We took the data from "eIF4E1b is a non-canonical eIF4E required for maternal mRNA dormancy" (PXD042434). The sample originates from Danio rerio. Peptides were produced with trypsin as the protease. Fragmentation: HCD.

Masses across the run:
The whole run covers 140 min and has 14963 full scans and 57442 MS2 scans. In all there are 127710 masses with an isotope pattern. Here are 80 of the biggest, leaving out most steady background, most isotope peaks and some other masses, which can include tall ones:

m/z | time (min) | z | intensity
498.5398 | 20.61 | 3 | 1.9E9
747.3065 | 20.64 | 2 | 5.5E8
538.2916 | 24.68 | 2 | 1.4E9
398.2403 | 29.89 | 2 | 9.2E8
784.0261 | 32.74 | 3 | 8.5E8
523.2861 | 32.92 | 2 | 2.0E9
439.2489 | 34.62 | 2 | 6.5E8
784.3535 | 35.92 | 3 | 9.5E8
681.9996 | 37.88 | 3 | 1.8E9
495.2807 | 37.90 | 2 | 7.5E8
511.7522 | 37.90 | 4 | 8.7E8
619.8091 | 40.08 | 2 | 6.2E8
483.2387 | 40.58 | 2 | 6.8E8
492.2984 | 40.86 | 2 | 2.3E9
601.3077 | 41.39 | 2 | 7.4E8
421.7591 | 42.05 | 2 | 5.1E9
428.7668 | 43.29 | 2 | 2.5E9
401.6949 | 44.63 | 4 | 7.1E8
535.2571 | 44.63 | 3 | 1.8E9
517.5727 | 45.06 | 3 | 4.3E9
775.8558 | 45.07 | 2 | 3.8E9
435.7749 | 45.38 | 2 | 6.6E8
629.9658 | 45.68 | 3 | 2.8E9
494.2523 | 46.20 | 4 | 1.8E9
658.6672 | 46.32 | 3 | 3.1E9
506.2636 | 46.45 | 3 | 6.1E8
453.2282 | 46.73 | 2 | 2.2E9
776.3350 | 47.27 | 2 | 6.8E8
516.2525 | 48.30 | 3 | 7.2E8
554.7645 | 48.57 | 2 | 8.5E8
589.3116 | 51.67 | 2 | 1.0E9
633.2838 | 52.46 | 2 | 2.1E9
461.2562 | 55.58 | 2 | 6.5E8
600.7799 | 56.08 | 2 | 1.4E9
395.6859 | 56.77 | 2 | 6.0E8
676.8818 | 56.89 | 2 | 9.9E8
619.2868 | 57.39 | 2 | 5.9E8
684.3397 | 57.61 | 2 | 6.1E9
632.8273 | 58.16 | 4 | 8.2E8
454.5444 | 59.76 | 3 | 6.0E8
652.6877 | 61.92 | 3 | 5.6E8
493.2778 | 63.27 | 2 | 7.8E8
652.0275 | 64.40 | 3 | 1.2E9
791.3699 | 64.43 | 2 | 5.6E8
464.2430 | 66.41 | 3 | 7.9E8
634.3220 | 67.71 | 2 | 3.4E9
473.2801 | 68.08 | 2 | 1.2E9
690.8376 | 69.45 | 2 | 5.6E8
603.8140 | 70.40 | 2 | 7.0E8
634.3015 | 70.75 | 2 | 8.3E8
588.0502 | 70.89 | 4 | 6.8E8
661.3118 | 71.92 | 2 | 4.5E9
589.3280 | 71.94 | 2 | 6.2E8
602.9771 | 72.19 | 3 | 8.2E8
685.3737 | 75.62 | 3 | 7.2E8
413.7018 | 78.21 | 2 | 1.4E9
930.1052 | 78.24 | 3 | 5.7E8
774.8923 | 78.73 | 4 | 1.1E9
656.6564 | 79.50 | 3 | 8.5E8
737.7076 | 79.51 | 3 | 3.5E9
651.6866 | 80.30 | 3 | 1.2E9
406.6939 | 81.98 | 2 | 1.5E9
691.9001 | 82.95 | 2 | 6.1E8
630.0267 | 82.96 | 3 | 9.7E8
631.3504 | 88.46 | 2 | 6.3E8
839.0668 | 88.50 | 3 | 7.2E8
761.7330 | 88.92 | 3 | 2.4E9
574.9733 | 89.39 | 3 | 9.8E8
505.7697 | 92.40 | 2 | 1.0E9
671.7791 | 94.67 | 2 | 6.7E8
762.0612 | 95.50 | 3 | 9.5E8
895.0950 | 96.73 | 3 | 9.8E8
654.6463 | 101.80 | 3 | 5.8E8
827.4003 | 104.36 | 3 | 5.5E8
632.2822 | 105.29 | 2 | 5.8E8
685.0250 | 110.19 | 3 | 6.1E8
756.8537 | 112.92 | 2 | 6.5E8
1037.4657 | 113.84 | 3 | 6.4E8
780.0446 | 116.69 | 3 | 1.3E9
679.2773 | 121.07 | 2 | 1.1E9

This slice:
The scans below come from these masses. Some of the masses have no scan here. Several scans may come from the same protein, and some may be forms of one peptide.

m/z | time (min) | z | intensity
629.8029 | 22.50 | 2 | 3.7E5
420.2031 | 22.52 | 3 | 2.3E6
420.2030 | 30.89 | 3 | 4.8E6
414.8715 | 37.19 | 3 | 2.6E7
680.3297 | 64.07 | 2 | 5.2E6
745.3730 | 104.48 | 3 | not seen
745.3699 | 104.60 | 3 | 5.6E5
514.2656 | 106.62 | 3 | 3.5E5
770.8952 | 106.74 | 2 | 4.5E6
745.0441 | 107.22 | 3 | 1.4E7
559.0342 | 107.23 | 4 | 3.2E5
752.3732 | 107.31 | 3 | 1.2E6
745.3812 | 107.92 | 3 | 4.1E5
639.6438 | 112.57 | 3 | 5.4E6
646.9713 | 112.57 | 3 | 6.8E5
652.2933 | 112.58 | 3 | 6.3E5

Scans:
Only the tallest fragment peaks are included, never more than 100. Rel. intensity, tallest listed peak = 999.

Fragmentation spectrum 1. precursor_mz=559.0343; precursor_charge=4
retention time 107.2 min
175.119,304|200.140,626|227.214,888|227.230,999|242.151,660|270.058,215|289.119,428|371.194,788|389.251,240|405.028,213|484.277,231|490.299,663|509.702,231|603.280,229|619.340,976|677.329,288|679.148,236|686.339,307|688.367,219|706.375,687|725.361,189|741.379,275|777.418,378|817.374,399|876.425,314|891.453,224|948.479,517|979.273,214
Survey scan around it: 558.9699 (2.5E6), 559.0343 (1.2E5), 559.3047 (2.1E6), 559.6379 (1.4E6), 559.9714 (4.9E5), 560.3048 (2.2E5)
Fragment ions:
mz,ion
175.119,y1+
242.151,b2+
371.194,b3+
389.251,y3+
484.277,b4+
490.299,y4+
619.340,y5+
686.339,b6+
688.367,y6-H2O+
706.375,y6+
777.418,y7+
817.374,b7+
891.453,y8+
948.479,y9+
Possible peptides:
- LQEISDMLQNIGNASETTLR 99%
Protein: Tudor domain-containing 6 (tdrd6, F1R237)

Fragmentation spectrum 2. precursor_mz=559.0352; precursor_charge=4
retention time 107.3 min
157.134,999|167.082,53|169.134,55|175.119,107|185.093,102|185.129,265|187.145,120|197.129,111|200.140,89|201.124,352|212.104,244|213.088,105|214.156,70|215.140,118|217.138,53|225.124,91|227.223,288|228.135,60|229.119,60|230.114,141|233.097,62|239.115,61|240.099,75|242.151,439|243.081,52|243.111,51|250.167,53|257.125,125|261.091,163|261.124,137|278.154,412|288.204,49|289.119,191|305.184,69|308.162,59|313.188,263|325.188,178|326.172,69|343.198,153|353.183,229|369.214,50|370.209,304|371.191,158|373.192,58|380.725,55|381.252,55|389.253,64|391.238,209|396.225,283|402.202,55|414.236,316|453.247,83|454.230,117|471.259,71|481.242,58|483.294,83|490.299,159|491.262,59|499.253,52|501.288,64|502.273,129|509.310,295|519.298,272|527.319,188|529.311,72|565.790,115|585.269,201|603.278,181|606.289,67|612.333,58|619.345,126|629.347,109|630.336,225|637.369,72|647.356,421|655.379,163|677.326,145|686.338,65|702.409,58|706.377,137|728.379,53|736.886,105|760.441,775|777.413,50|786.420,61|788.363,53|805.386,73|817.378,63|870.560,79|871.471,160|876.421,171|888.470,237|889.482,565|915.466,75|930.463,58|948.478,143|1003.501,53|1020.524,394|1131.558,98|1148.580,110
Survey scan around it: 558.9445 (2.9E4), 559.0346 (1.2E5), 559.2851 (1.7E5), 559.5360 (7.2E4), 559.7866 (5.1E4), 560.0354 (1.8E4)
Same precursor as scan 1 and at about the same time. Recurring here: that scan's b7+, y1+, y3+, y4+, y5+, y6+, y7+ and y9+.
Fragment ions:
mz,ion
175.119,y1+
214.156,a2+
225.124,b2-NH3+
242.151,b2+
288.204,y2+
343.198,a3+
353.183,b3-H2O+
371.191,b3+
389.253,y3+
490.299,y4+
619.345,y5+
686.338,b6+
706.377,y6+
777.413,y7+
817.378,b7+
930.463,b8+
948.478,y9+
Possible peptides:
- LQEISDMLQNIGNASETTLR 90%
Protein: Tudor domain-containing 6 (tdrd6, F1R237)
Probably mixed in: AIQTLQMELQQIMK (3+, m/z 558.97): b2+ 185.129, y2+ 278.154, b3+ 313.188, y3+ 391.238, b4+ 414.236, y4+ 519.298, b5+ 527.319, y5+ 647.356, b6+ 655.379, y6+ 760.441, b7+ 786.420, y7+ 889.482, b8+ 915.466, y8+ 1020.524, y9+ 1148.580

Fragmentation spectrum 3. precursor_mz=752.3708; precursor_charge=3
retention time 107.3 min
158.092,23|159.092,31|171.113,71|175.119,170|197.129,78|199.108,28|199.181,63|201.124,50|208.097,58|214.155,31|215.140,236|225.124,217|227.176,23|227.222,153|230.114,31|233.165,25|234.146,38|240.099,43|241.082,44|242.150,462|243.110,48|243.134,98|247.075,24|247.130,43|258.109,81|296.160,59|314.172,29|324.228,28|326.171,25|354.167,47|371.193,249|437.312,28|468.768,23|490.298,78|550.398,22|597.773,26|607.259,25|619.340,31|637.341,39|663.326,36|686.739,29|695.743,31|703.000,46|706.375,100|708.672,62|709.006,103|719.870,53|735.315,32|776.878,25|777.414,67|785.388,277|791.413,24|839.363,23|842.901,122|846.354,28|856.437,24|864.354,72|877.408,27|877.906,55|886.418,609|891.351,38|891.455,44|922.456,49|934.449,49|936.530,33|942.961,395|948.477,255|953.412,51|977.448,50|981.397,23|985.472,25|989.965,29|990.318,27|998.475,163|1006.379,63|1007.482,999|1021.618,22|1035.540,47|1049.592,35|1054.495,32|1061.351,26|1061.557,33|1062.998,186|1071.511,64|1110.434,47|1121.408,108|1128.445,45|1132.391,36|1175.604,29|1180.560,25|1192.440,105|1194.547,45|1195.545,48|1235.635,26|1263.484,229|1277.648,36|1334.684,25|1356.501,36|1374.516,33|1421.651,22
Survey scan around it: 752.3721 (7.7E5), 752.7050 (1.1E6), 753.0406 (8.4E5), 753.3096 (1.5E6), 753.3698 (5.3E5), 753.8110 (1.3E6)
Fragment ions: no assignments
Possible peptides: none found

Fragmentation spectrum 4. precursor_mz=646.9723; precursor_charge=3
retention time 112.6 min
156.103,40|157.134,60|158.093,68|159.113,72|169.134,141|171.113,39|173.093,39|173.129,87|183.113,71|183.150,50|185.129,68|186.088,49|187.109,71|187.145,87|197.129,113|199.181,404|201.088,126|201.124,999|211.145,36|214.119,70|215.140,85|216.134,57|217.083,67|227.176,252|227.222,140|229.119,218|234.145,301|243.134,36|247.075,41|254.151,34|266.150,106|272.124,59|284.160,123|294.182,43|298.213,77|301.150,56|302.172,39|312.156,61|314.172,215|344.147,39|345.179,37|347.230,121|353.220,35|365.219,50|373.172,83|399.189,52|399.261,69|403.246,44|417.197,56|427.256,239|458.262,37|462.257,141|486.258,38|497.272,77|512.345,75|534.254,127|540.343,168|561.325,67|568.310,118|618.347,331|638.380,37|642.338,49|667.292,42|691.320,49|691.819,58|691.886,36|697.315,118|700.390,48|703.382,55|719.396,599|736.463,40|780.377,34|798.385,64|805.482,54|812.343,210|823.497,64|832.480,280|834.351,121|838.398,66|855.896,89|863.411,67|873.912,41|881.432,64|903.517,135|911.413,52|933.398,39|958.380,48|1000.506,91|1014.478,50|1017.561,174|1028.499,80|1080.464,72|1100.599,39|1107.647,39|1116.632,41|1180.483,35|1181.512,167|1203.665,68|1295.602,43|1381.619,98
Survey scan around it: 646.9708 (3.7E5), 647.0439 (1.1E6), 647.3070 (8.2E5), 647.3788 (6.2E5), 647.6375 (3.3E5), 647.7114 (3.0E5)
Fragment ions: no assignments
Possible peptides: no peptide assigned

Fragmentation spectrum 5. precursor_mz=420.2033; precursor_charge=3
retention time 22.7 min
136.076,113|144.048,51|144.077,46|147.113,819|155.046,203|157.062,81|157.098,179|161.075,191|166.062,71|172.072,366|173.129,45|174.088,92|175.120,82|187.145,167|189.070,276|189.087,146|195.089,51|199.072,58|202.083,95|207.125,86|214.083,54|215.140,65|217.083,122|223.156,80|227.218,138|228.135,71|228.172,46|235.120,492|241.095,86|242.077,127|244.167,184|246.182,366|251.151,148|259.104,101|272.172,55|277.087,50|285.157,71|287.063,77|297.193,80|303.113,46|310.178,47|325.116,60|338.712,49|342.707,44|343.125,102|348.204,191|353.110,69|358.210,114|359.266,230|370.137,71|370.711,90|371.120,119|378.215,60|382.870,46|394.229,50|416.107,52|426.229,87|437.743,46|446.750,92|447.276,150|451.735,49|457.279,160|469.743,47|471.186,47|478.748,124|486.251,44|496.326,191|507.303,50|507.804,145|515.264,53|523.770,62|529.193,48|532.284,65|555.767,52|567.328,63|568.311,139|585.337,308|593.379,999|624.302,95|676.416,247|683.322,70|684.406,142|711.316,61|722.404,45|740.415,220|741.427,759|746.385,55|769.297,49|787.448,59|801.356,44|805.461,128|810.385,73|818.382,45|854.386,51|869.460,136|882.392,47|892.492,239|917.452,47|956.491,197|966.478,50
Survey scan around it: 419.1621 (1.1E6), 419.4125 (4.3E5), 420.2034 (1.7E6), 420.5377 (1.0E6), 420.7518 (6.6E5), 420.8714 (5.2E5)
Fragment ions:
mz,ion
147.113,y1+
161.075,a2+
189.070,b2+
228.172,y2-H2O+
241.095,GNS-H2O internal
246.182,y2+
259.104,GNS internal
297.193,y5++
303.113,b3+
338.712,y6-CH4SO++
348.204,PHI internal
359.266,y3+
370.711,y6++
426.229,y7-H2O++
446.750,y8-CH4SO++
447.276,PHIV internal
469.743,y8-H2O++
478.748,y8++
496.326,y4+
555.767,y10-NH3++
593.379,y5+
676.416,y6-CH4SO+
740.415,y6+
805.461,y7-CH4SO+
869.460,y7+
892.492,y8-CH4SO+
956.491,y8+
Possible peptides:
- MGNSEM(+15.99)PHIVK 99%
Protein: Tudor domain-containing 6 (tdrd6, F1R237)

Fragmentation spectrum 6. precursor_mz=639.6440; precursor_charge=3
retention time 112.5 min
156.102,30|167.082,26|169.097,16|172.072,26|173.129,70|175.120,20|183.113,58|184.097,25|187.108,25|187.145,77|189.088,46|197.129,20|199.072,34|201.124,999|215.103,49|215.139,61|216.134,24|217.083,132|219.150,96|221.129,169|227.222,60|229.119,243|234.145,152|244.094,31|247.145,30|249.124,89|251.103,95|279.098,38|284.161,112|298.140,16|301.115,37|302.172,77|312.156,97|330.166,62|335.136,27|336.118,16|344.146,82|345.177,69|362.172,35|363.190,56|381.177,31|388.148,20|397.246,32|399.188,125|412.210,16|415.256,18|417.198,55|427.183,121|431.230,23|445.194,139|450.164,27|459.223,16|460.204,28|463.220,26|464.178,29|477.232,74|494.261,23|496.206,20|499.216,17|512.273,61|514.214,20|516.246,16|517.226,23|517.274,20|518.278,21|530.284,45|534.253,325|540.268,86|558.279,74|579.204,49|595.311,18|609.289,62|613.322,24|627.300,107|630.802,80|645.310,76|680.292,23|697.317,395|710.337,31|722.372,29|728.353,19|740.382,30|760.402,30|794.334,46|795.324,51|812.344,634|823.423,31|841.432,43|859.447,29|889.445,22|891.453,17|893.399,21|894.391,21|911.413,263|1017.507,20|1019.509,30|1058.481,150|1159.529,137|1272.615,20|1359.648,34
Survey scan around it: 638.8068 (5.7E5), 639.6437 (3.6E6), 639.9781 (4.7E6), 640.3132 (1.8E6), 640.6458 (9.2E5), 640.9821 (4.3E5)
Fragment ions:
mz,ion
172.072,GN internal
187.108,VD-CO internal
187.145,TL-CO internal
189.088,DT-CO internal
197.129,TL-H2O internal
199.072,DT-H2O internal
201.124,a2+
215.103,VD internal
215.139,TL internal
216.134,y2-H2O+
217.083,DT internal
219.150,FV-CO internal
221.129,TF-CO internal
229.119,b2+
234.145,y2+
244.094,NE internal
247.145,FV internal
249.124,TF internal
251.103,DY-CO internal
279.098,DY internal
284.161,TLS-H2O internal
301.115,GNE internal
302.172,TLS internal
312.156,LDT-H2O internal
330.166,LDT internal
335.136,YGN internal
336.118,DYG internal
344.146,b3+
345.177,y3-H2O+
362.172,FVD internal
363.190,y3+
388.148,GNES internal
415.256,TLSI internal
417.198,a4+
427.183,b4-H2O+
445.194,b4+
450.164,DYGN internal
459.223,y4-H2O+
460.204,y4-NH3+
463.220,TFVD internal
464.178,YGNE internal
477.232,y4+
516.246,y5-H2O+
517.226,y5-NH3+
530.284,a5+
534.253,y5+
540.268,b5-H2O+
558.279,b5+
627.300,b6-H2O+
645.310,b6+
680.292,y6-NH3+
697.317,y6+
728.353,y13-NH3++
740.382,b7-H2O+
794.334,y7-H2O+
795.324,y7-NH3+
812.344,y7+
841.432,b8-H2O+
859.447,b8+
893.399,y8-H2O+
894.391,y8-NH3+
911.413,y8+
1058.481,y9+
1159.529,y10+
1272.615,y11+
1359.648,y12+
Possible peptides:
- DLDTLSITFVDYGNESK 99%
Protein: Tudor domain-containing 6 (tdrd6, F1R237)

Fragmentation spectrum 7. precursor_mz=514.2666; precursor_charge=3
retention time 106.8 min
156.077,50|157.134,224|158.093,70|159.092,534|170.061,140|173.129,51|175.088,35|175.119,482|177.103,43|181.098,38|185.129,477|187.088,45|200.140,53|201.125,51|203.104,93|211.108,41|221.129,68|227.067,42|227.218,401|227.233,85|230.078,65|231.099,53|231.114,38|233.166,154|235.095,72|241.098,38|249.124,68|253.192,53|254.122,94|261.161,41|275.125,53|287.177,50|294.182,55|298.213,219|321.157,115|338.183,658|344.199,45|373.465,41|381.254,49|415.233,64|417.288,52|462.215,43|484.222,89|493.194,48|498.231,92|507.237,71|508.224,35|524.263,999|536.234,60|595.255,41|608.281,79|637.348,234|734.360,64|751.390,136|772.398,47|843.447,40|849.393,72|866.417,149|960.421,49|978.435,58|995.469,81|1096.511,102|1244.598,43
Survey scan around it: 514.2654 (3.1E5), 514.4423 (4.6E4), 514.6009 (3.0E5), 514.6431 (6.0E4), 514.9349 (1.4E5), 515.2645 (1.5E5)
Fragment ions:
mz,ion
157.134,a2+
158.093,y1-NH3+
159.092,imm. W
175.119,y1+
185.129,b2+
203.104,TE-CO internal
221.129,FT-CO internal
230.078,DN internal
231.099,TE internal
231.114,FT-H2O internal
233.166,LF-CO internal
249.124,FT internal
254.122,y3-NH3++
261.161,LF internal
298.213,b3+
321.157,y2-NH3+
338.183,y2+
493.194,FTED internal
498.231,y7++
507.237,y3-NH3+
524.263,y3+
637.348,y4+
734.360,y5-NH3+
751.390,y5+
849.393,y6-NH3+
866.417,y6+
978.435,y7-NH3+
995.469,y7+
1096.511,y8+
Possible peptides:
- IALFTEDNLWYR 99%
Protein: Tudor domain-containing 6 (tdrd6, F1R237)

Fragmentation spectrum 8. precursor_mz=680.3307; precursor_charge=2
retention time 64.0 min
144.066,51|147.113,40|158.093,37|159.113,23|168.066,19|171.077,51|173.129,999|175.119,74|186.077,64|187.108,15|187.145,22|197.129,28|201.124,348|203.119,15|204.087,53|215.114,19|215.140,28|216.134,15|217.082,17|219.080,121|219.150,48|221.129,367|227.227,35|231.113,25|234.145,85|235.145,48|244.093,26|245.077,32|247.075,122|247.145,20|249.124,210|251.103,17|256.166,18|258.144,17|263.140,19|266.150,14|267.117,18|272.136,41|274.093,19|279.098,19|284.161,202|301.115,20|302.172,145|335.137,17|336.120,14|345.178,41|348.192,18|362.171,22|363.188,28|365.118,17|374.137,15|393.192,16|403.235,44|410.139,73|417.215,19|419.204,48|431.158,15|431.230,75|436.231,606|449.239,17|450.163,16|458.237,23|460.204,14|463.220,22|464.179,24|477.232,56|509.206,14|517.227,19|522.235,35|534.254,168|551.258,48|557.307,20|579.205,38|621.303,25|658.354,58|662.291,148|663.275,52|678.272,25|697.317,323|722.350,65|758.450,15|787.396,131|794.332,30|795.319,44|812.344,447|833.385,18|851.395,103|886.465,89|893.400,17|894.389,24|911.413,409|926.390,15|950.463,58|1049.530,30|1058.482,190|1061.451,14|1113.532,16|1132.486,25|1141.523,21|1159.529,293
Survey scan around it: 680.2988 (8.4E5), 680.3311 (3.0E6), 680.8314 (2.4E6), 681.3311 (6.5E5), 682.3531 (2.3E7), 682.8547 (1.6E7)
Relative to scan 6, this peptide measures about 557.26 Da lighter. Recurring here: scan 6's y3+, y4+, y5+, y6+, y7+, y8+, y9+ and y10+.
Fragment ions:
mz,ion
147.113,y1+
173.129,a2+
187.145,IT-CO internal
197.129,IT-H2O internal
201.124,b2+
215.140,IT internal
216.134,y2-H2O+
217.082,ES internal
219.150,FV-CO internal
221.129,TF-CO internal
231.113,TF-H2O internal
234.145,y2+
244.093,NE internal
247.145,FV internal
249.124,TF internal
251.103,DY-CO internal
279.098,DY internal
284.161,b3-H2O+
301.115,GNE internal
302.172,b3+
335.137,YGN internal
336.120,DYG internal
345.178,y3-H2O+
348.192,TFV internal
362.171,FVD internal
363.188,y3+
431.230,b4-H2O+
449.239,b4+
450.163,DYGN internal
460.204,y4-NH3+
463.220,TFVD internal
464.179,YGNE internal
477.232,y4+
517.227,y5-NH3+
534.254,y5+
697.317,y6+
794.332,y7-H2O+
795.319,y7-NH3+
812.344,y7+
893.400,y8-H2O+
894.389,y8-NH3+
911.413,y8+
1058.482,y9+
1141.523,y10-H2O+
1159.529,y10+
Possible peptides:
- SITFVDYGNESK 90%
Protein: Tudor domain-containing 6 (tdrd6, F1R237)

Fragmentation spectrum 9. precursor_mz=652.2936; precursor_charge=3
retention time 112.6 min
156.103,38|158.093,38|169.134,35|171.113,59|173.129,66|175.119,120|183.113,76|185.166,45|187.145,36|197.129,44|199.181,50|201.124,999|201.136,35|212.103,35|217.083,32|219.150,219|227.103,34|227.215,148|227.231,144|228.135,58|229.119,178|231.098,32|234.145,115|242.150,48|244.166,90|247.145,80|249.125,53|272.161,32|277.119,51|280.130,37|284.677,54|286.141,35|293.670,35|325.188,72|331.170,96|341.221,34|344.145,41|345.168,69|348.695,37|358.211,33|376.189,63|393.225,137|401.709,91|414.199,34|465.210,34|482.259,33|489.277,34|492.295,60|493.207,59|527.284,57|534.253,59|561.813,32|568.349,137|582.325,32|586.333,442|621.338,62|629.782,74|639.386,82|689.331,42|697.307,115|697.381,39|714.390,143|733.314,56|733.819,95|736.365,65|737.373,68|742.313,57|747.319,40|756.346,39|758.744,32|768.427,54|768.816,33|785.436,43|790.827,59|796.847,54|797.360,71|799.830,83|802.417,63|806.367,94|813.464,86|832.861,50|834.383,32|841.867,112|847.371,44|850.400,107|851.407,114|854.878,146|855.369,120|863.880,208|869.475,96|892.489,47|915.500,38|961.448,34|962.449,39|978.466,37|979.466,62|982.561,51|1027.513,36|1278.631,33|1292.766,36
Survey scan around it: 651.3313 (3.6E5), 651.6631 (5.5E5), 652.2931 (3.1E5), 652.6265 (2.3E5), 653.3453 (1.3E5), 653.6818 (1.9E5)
Fragment ions: no assignments
Possible peptides: none found

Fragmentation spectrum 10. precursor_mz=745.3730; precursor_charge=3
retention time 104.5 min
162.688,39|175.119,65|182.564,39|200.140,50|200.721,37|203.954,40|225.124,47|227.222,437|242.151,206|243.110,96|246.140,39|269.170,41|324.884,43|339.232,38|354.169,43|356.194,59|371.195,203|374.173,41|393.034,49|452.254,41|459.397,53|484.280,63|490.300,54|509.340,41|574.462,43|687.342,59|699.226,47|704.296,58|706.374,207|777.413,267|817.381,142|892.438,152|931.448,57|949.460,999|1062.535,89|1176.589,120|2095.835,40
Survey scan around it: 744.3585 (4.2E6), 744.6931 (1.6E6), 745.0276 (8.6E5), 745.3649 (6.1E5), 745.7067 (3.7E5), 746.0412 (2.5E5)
Compared with scan 2, the neutral mass is about 0.99 Da heavier. Shared peaks include that scan's b2+, b3+, b7+, y1+, y4+, y6+ and y7+. Moved by the same mass: that scan's y9+ to 949.460.
Fragment ions:
mz,ion
175.119,y1+
225.124,b2-NH3+
242.151,b2+
243.110,QN internal
354.169,b3-NH3+
356.194,LQN internal
371.195,b3+
484.280,b4+
490.300,y4+
706.374,y6+
777.413,y7+
817.381,b7+
892.438,y8+
931.448,y9-H2O+
949.460,y9+
1062.535,y10+
1176.589,y11+
Possible peptides:
- LQEISDMLQNIGN(+0.98)ASETTLR 99%
Protein: Tudor domain-containing 6 (tdrd6, F1R237)

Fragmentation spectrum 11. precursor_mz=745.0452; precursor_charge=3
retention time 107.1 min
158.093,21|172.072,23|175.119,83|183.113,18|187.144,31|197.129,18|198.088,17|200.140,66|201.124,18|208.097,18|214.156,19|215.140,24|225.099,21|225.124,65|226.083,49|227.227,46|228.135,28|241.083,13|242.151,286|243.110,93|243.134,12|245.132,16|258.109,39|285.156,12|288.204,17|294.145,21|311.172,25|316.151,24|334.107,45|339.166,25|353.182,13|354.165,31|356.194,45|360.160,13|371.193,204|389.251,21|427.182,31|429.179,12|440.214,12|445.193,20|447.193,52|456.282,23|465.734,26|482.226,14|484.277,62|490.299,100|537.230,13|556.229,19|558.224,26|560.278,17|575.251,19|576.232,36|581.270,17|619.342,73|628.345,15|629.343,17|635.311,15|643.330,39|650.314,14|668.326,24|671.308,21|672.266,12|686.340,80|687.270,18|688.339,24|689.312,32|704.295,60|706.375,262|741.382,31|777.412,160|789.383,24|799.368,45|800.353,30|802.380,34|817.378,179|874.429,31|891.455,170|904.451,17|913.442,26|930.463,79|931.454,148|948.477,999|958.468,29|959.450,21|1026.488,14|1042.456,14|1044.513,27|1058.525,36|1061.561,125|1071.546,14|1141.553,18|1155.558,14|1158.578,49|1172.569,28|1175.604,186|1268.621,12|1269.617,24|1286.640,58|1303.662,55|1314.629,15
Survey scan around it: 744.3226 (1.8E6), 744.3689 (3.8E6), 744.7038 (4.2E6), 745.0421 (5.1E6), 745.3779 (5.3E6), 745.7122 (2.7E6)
The same neutral mass as scan 2, in a different charge state and at about the same time. The peaks in common include that scan's y1+, y2+, y3+, y4+, y5+, y6+, y7+ and y9+.
Fragment ions:
mz,ion
158.093,y1-NH3+
172.072,GN internal
175.119,y1+
183.113,IS-H2O internal
187.144,TL-CO internal
197.129,TL-H2O internal
200.140,NI-CO internal
201.124,IS internal
214.156,a2+
215.140,TL internal
225.124,b2-NH3+
228.135,NI internal
242.151,b2+
243.110,QN internal
243.134,EI internal
245.132,ML internal
258.109,QE internal
285.156,NIG internal
288.204,y2+
316.151,ISD internal
334.107,SDM internal
353.182,b3-H2O+
354.165,b3-NH3+
356.194,LQN internal
360.160,DML internal
371.193,b3+
389.251,y3+
445.193,EISD internal
447.193,ISDM internal
456.282,a4+
465.734,y9-H2O++
484.277,b4+
490.299,y4+
619.342,y5+
643.330,y12-H2O++
668.326,b6-H2O+
686.340,b6+
706.375,y6+
777.412,y7+
789.383,a7+
799.368,b7-H2O+
800.353,b7-NH3+
817.378,b7+
874.429,y8-NH3+
891.455,y8+
913.442,b8-NH3+
930.463,b8+
931.454,y9-NH3+
948.477,y9+
1058.525,b9+
1061.561,y10+
1158.578,y11-NH3+
1172.569,b10+
1175.604,y11+
1268.621,b11-NH3+
1286.640,y12-NH3+
1303.662,y12+
Possible peptides:
- LQEISDMLQNIGNASETTLR 99%
Protein: Tudor domain-containing 6 (tdrd6, F1R237)

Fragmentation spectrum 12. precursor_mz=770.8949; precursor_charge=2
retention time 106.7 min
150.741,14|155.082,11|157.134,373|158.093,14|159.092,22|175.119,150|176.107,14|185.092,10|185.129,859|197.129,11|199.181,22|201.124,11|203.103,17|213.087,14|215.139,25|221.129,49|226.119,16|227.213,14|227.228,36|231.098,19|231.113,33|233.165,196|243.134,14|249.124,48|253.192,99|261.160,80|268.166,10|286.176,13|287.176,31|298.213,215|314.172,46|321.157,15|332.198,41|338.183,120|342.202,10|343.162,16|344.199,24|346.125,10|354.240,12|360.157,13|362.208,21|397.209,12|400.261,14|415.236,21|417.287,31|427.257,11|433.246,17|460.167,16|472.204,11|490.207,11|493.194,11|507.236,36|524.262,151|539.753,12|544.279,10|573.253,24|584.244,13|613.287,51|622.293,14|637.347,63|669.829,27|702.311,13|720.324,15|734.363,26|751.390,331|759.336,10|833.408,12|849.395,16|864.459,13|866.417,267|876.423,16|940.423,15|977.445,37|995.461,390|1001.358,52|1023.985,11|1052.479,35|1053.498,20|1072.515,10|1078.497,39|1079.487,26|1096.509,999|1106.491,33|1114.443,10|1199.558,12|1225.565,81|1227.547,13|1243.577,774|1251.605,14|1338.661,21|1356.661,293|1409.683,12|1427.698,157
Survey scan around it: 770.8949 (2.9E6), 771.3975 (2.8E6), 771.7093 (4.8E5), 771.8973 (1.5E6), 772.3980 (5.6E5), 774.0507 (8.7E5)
The same neutral mass as scan 7, in a different charge state and at about the same time. The peaks in common include that scan's y1+, y2+, y3+, y4+, y5+, y6+, y7+ and y8+.
Fragment ions:
mz,ion
157.134,a2+
158.093,y1-NH3+
159.092,imm. W
175.119,y1+
185.129,b2+
203.103,TE-CO internal
213.087,TE-H2O internal
221.129,FT-CO internal
231.098,TE internal
231.113,FT-H2O internal
233.165,LF-CO internal
249.124,FT internal
261.160,LF internal
298.213,b3+
321.157,y2-NH3+
332.198,ALF internal
338.183,y2+
343.162,DNL internal
344.199,LFT-H2O internal
346.125,TED internal
362.208,LFT internal
433.246,ALFT internal
460.167,TEDN internal
472.204,EDNL internal
493.194,FTED internal
507.236,y3-NH3+
524.262,y3+
539.753,y8-H2O++
613.287,y9-H2O++
622.293,y9++
637.347,y4+
669.829,y10-H2O++
734.363,y5-NH3+
751.390,y5+
849.395,y6-NH3+
866.417,y6+
977.445,y7-H2O+
995.461,y7+
1078.497,y8-H2O+
1079.487,y8-NH3+
1096.509,y8+
1225.565,y9-H2O+
1243.577,y9+
1338.661,y10-H2O+
1356.661,y10+
1409.683,y11-H2O+
1427.698,y11+
Possible peptides:
- IALFTEDNLWYR 99%
Protein: Tudor domain-containing 6 (tdrd6, F1R237)

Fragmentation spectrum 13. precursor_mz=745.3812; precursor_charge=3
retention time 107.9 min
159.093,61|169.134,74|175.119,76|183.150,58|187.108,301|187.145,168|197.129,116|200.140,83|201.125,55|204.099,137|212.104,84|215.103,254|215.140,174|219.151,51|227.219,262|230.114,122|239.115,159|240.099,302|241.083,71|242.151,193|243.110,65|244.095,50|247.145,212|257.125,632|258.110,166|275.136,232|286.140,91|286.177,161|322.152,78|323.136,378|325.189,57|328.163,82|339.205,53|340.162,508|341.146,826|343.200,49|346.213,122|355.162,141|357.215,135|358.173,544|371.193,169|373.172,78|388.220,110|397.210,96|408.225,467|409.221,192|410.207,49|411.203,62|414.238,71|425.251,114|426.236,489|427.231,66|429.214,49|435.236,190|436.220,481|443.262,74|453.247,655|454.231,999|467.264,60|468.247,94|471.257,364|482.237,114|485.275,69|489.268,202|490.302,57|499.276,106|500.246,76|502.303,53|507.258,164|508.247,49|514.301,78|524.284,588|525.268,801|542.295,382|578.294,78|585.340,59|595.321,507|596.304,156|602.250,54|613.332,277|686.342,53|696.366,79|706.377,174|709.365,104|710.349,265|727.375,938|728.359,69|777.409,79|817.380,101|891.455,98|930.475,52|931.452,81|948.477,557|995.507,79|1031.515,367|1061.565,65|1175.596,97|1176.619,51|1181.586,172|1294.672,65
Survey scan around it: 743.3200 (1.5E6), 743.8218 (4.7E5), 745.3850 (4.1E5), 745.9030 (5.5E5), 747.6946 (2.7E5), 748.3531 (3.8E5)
Fragment ions:
mz,ion
175.119,y1+
242.151,b2+
343.200,a3+
371.193,b3+
490.302,y4+
686.342,b6+
706.377,y6+
777.409,y7+
817.380,b7+
891.455,y8+
930.475,b8+
931.452,y9-NH3+
948.477,y9+
1061.565,y10+
1175.596,y11+
Possible peptides:
- LQEISDMLQNIGNASETTLR as its M+1 isotope 90%
Protein: Tudor domain-containing 6 (tdrd6, F1R237)

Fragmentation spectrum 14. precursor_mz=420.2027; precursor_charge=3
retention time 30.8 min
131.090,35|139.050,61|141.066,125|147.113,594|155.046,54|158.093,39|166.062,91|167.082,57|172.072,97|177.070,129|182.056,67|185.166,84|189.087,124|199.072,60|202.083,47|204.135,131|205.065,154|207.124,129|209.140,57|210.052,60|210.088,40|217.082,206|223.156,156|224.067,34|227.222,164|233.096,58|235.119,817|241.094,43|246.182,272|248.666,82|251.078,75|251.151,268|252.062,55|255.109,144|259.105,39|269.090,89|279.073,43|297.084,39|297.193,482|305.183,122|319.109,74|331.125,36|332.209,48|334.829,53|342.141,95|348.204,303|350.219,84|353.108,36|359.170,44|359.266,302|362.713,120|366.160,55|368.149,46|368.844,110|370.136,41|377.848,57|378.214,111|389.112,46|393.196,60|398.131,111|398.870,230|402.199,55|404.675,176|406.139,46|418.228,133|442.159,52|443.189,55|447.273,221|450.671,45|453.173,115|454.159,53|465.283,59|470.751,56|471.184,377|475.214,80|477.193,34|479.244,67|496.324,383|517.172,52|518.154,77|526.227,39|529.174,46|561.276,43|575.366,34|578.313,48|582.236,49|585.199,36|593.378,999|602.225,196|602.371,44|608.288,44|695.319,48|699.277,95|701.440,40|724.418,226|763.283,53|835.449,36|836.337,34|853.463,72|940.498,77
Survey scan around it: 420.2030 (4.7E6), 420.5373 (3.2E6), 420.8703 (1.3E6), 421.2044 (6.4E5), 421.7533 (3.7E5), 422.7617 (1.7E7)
The same precursor as scan 5, but 8 min later. A modification may sit on another residue here, which would move the fragments between the two sites. The peaks in common include that scan's y1+, y2+, y3+, y4+, y5+ and y5++.
Fragment ions:
mz,ion
141.066,b2-CH4SO+
147.113,y1+
177.070,a2+
205.065,b2+
241.094,GNS-H2O internal
246.182,y2+
248.666,y4++
255.109,b3-CH4SO+
259.105,GNS internal
297.193,y5++
319.109,b3+
331.125,NSE internal
342.141,b4-CH4SO+
348.204,PHI internal
350.219,HIV internal
359.266,y3+
362.713,y6++
366.160,MPH internal
389.112,b4-NH3+
398.870,precursor-CH4SO+++
406.139,b4+
418.228,y7-H2O++
442.159,b8-NH3++
447.273,PHIV internal
450.671,b8++
470.751,y8++
471.184,b5-CH4SO+
479.244,MPHI internal
496.324,y4+
517.172,b5-H2O+
518.154,b5-NH3+
593.378,y5+
602.225,b6-CH4SO+
699.277,b7-CH4SO+
724.418,y6+
763.283,b7+
835.449,y7-H2O+
836.337,b8-CH4SO+
853.463,y7+
940.498,y8+
Possible peptides:
- M(+15.99)GNSEMPHIVK 99%
Protein: Tudor domain-containing 6 (tdrd6, F1R237)

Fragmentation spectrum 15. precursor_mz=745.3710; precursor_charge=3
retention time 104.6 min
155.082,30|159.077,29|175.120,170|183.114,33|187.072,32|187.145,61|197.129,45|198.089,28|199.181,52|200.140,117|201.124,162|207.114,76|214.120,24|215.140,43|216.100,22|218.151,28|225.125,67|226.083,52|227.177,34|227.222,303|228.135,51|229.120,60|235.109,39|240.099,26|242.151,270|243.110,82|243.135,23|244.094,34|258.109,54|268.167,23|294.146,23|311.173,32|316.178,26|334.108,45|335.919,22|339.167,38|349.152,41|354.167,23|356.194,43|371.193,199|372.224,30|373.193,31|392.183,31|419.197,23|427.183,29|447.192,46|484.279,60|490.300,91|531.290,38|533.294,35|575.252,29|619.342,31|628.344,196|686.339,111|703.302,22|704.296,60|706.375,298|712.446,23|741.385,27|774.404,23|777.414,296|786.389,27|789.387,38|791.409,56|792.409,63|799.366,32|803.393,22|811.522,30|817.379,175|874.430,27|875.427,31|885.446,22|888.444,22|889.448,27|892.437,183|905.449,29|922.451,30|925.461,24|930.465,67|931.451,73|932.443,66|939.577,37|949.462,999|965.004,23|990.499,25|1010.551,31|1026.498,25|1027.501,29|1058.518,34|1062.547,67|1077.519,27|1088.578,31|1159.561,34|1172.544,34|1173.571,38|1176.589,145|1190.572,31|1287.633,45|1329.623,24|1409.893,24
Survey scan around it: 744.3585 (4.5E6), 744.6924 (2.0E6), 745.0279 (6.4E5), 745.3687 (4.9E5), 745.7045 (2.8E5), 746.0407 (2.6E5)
The same precursor as scan 10 and at about the same time. The peaks in common include scan 10's y1+, y4+, y6+, y7+, y8+, y9+, y10+ and y11+.
Fragment ions:
mz,ion
159.077,AS internal
175.120,y1+
183.114,IS-H2O internal
187.072,N(+0.98)A internal
187.145,TL-CO internal
197.129,TL-H2O internal
200.140,NI-CO internal
201.124,IS internal
215.140,TL internal
225.125,b2-NH3+
228.135,NI internal
240.099,QE-H2O internal
242.151,b2+
243.110,QN internal
243.135,EI internal
244.094,GN(+0.98)A internal
258.109,QE internal
334.108,SDM internal
354.167,b3-NH3+
356.194,LQN internal
371.193,b3+
372.224,y3-NH3+
373.193,MLQ internal
447.192,ISDM internal
484.279,b4+
490.300,y4+
619.342,y5+
686.339,b6+
706.375,y6+
777.414,y7+
789.387,a7+
799.366,b7-H2O+
817.379,b7+
874.430,y8-H2O+
875.427,y8-H2O+ isotope
892.437,y8+
930.465,b8+
931.451,y9-H2O+
949.462,y9+
1058.518,b9+
1062.547,y10+
1159.561,y11-NH3+
1176.589,y11+
1287.633,y12-NH3+
Possible peptides:
- LQEISDMLQNIGN(+0.98)ASETTLR 99%
Protein: Tudor domain-containing 6 (tdrd6, F1R237)

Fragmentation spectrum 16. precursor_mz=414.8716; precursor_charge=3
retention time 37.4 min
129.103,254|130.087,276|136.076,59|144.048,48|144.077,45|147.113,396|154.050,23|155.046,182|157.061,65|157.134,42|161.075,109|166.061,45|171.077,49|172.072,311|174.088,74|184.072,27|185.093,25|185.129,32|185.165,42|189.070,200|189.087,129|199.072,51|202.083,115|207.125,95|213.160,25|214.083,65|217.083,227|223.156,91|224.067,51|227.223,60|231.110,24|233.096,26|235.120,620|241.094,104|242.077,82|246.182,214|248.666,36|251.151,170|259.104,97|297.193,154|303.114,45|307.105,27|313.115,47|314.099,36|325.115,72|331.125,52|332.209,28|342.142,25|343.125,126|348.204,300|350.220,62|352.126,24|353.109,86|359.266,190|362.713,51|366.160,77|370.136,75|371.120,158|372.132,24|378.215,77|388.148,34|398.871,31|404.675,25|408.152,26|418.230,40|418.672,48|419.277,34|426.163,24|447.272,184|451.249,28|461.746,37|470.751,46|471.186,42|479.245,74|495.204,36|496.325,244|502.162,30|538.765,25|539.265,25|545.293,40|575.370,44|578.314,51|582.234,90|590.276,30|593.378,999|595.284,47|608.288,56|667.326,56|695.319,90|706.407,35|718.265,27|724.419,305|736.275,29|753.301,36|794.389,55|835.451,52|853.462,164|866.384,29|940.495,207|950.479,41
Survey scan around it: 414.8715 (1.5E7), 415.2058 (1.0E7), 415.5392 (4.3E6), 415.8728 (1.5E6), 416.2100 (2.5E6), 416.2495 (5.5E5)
Compared with scan 14, this peptide measures about 15.99 Da lighter. The peaks in common include that scan's y4++, y5+, y5++, y6+, y6++, y7+, y8+ and y8++. Shifted by that mass: scan 14's b2+ to 189.070, b3+ to 303.114.
Fragment ions:
mz,ion
129.103,y1-H2O+
130.087,y1-NH3+
147.113,y1+
161.075,a2+
189.070,b2+
241.094,GNS-H2O internal
246.182,y2+
248.666,y4++
259.104,GNS internal
297.193,y5++
303.114,b3+
313.115,NSE-H2O internal
331.125,NSE internal
348.204,PHI internal
350.220,HIV internal
359.266,y3+
362.713,y6++
366.160,MPH internal
372.132,b4-H2O+
388.148,GNSE internal
418.230,y7-H2O++
447.272,PHIV internal
461.746,y8-H2O++
470.751,y8++
479.245,MPHI internal
495.204,EMPH internal
496.325,y4+
502.162,b5-NH3+
593.378,y5+
724.419,y6+
835.451,y7-H2O+
853.462,y7+
940.495,y8+
Possible peptides:
- MGNSEMPHIVK 99%
Protein: Tudor domain-containing 6 (tdrd6, F1R237)

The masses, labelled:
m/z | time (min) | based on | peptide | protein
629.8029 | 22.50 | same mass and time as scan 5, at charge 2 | MGNSEM(+15.99)PHIVK | tdrd6
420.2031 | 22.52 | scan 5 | MGNSEM(+15.99)PHIVK | tdrd6
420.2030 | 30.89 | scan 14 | M(+15.99)GNSEMPHIVK | tdrd6
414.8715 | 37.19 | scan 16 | MGNSEMPHIVK | tdrd6
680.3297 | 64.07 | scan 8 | SITFVDYGNESK | tdrd6
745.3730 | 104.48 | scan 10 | LQEISDMLQNIGN(+0.98)ASETTLR | tdrd6
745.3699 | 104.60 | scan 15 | LQEISDMLQNIGN(+0.98)ASETTLR | tdrd6
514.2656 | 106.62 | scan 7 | IALFTEDNLWYR | tdrd6
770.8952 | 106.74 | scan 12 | IALFTEDNLWYR | tdrd6
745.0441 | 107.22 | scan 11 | LQEISDMLQNIGNASETTLR | tdrd6
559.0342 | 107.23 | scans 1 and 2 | LQEISDMLQNIGNASETTLR | tdrd6
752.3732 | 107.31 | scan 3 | unknown | -
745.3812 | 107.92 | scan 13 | LQEISDMLQNIGNASETTLR as its M+1 isotope | tdrd6
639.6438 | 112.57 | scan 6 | DLDTLSITFVDYGNESK | tdrd6
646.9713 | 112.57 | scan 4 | unknown | -
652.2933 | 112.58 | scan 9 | unknown | -

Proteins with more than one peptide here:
- Scans 1, 2, 5, 6, 7, 8, 10, 11, 12, 13, 14, 15 and 16: 5 peptides of Tudor domain-containing 6 (tdrd6, F1R237). These scans cover residues 1463-1482, 1493-1504, 1511-1527 and 1586-1596 of its 2117 residues.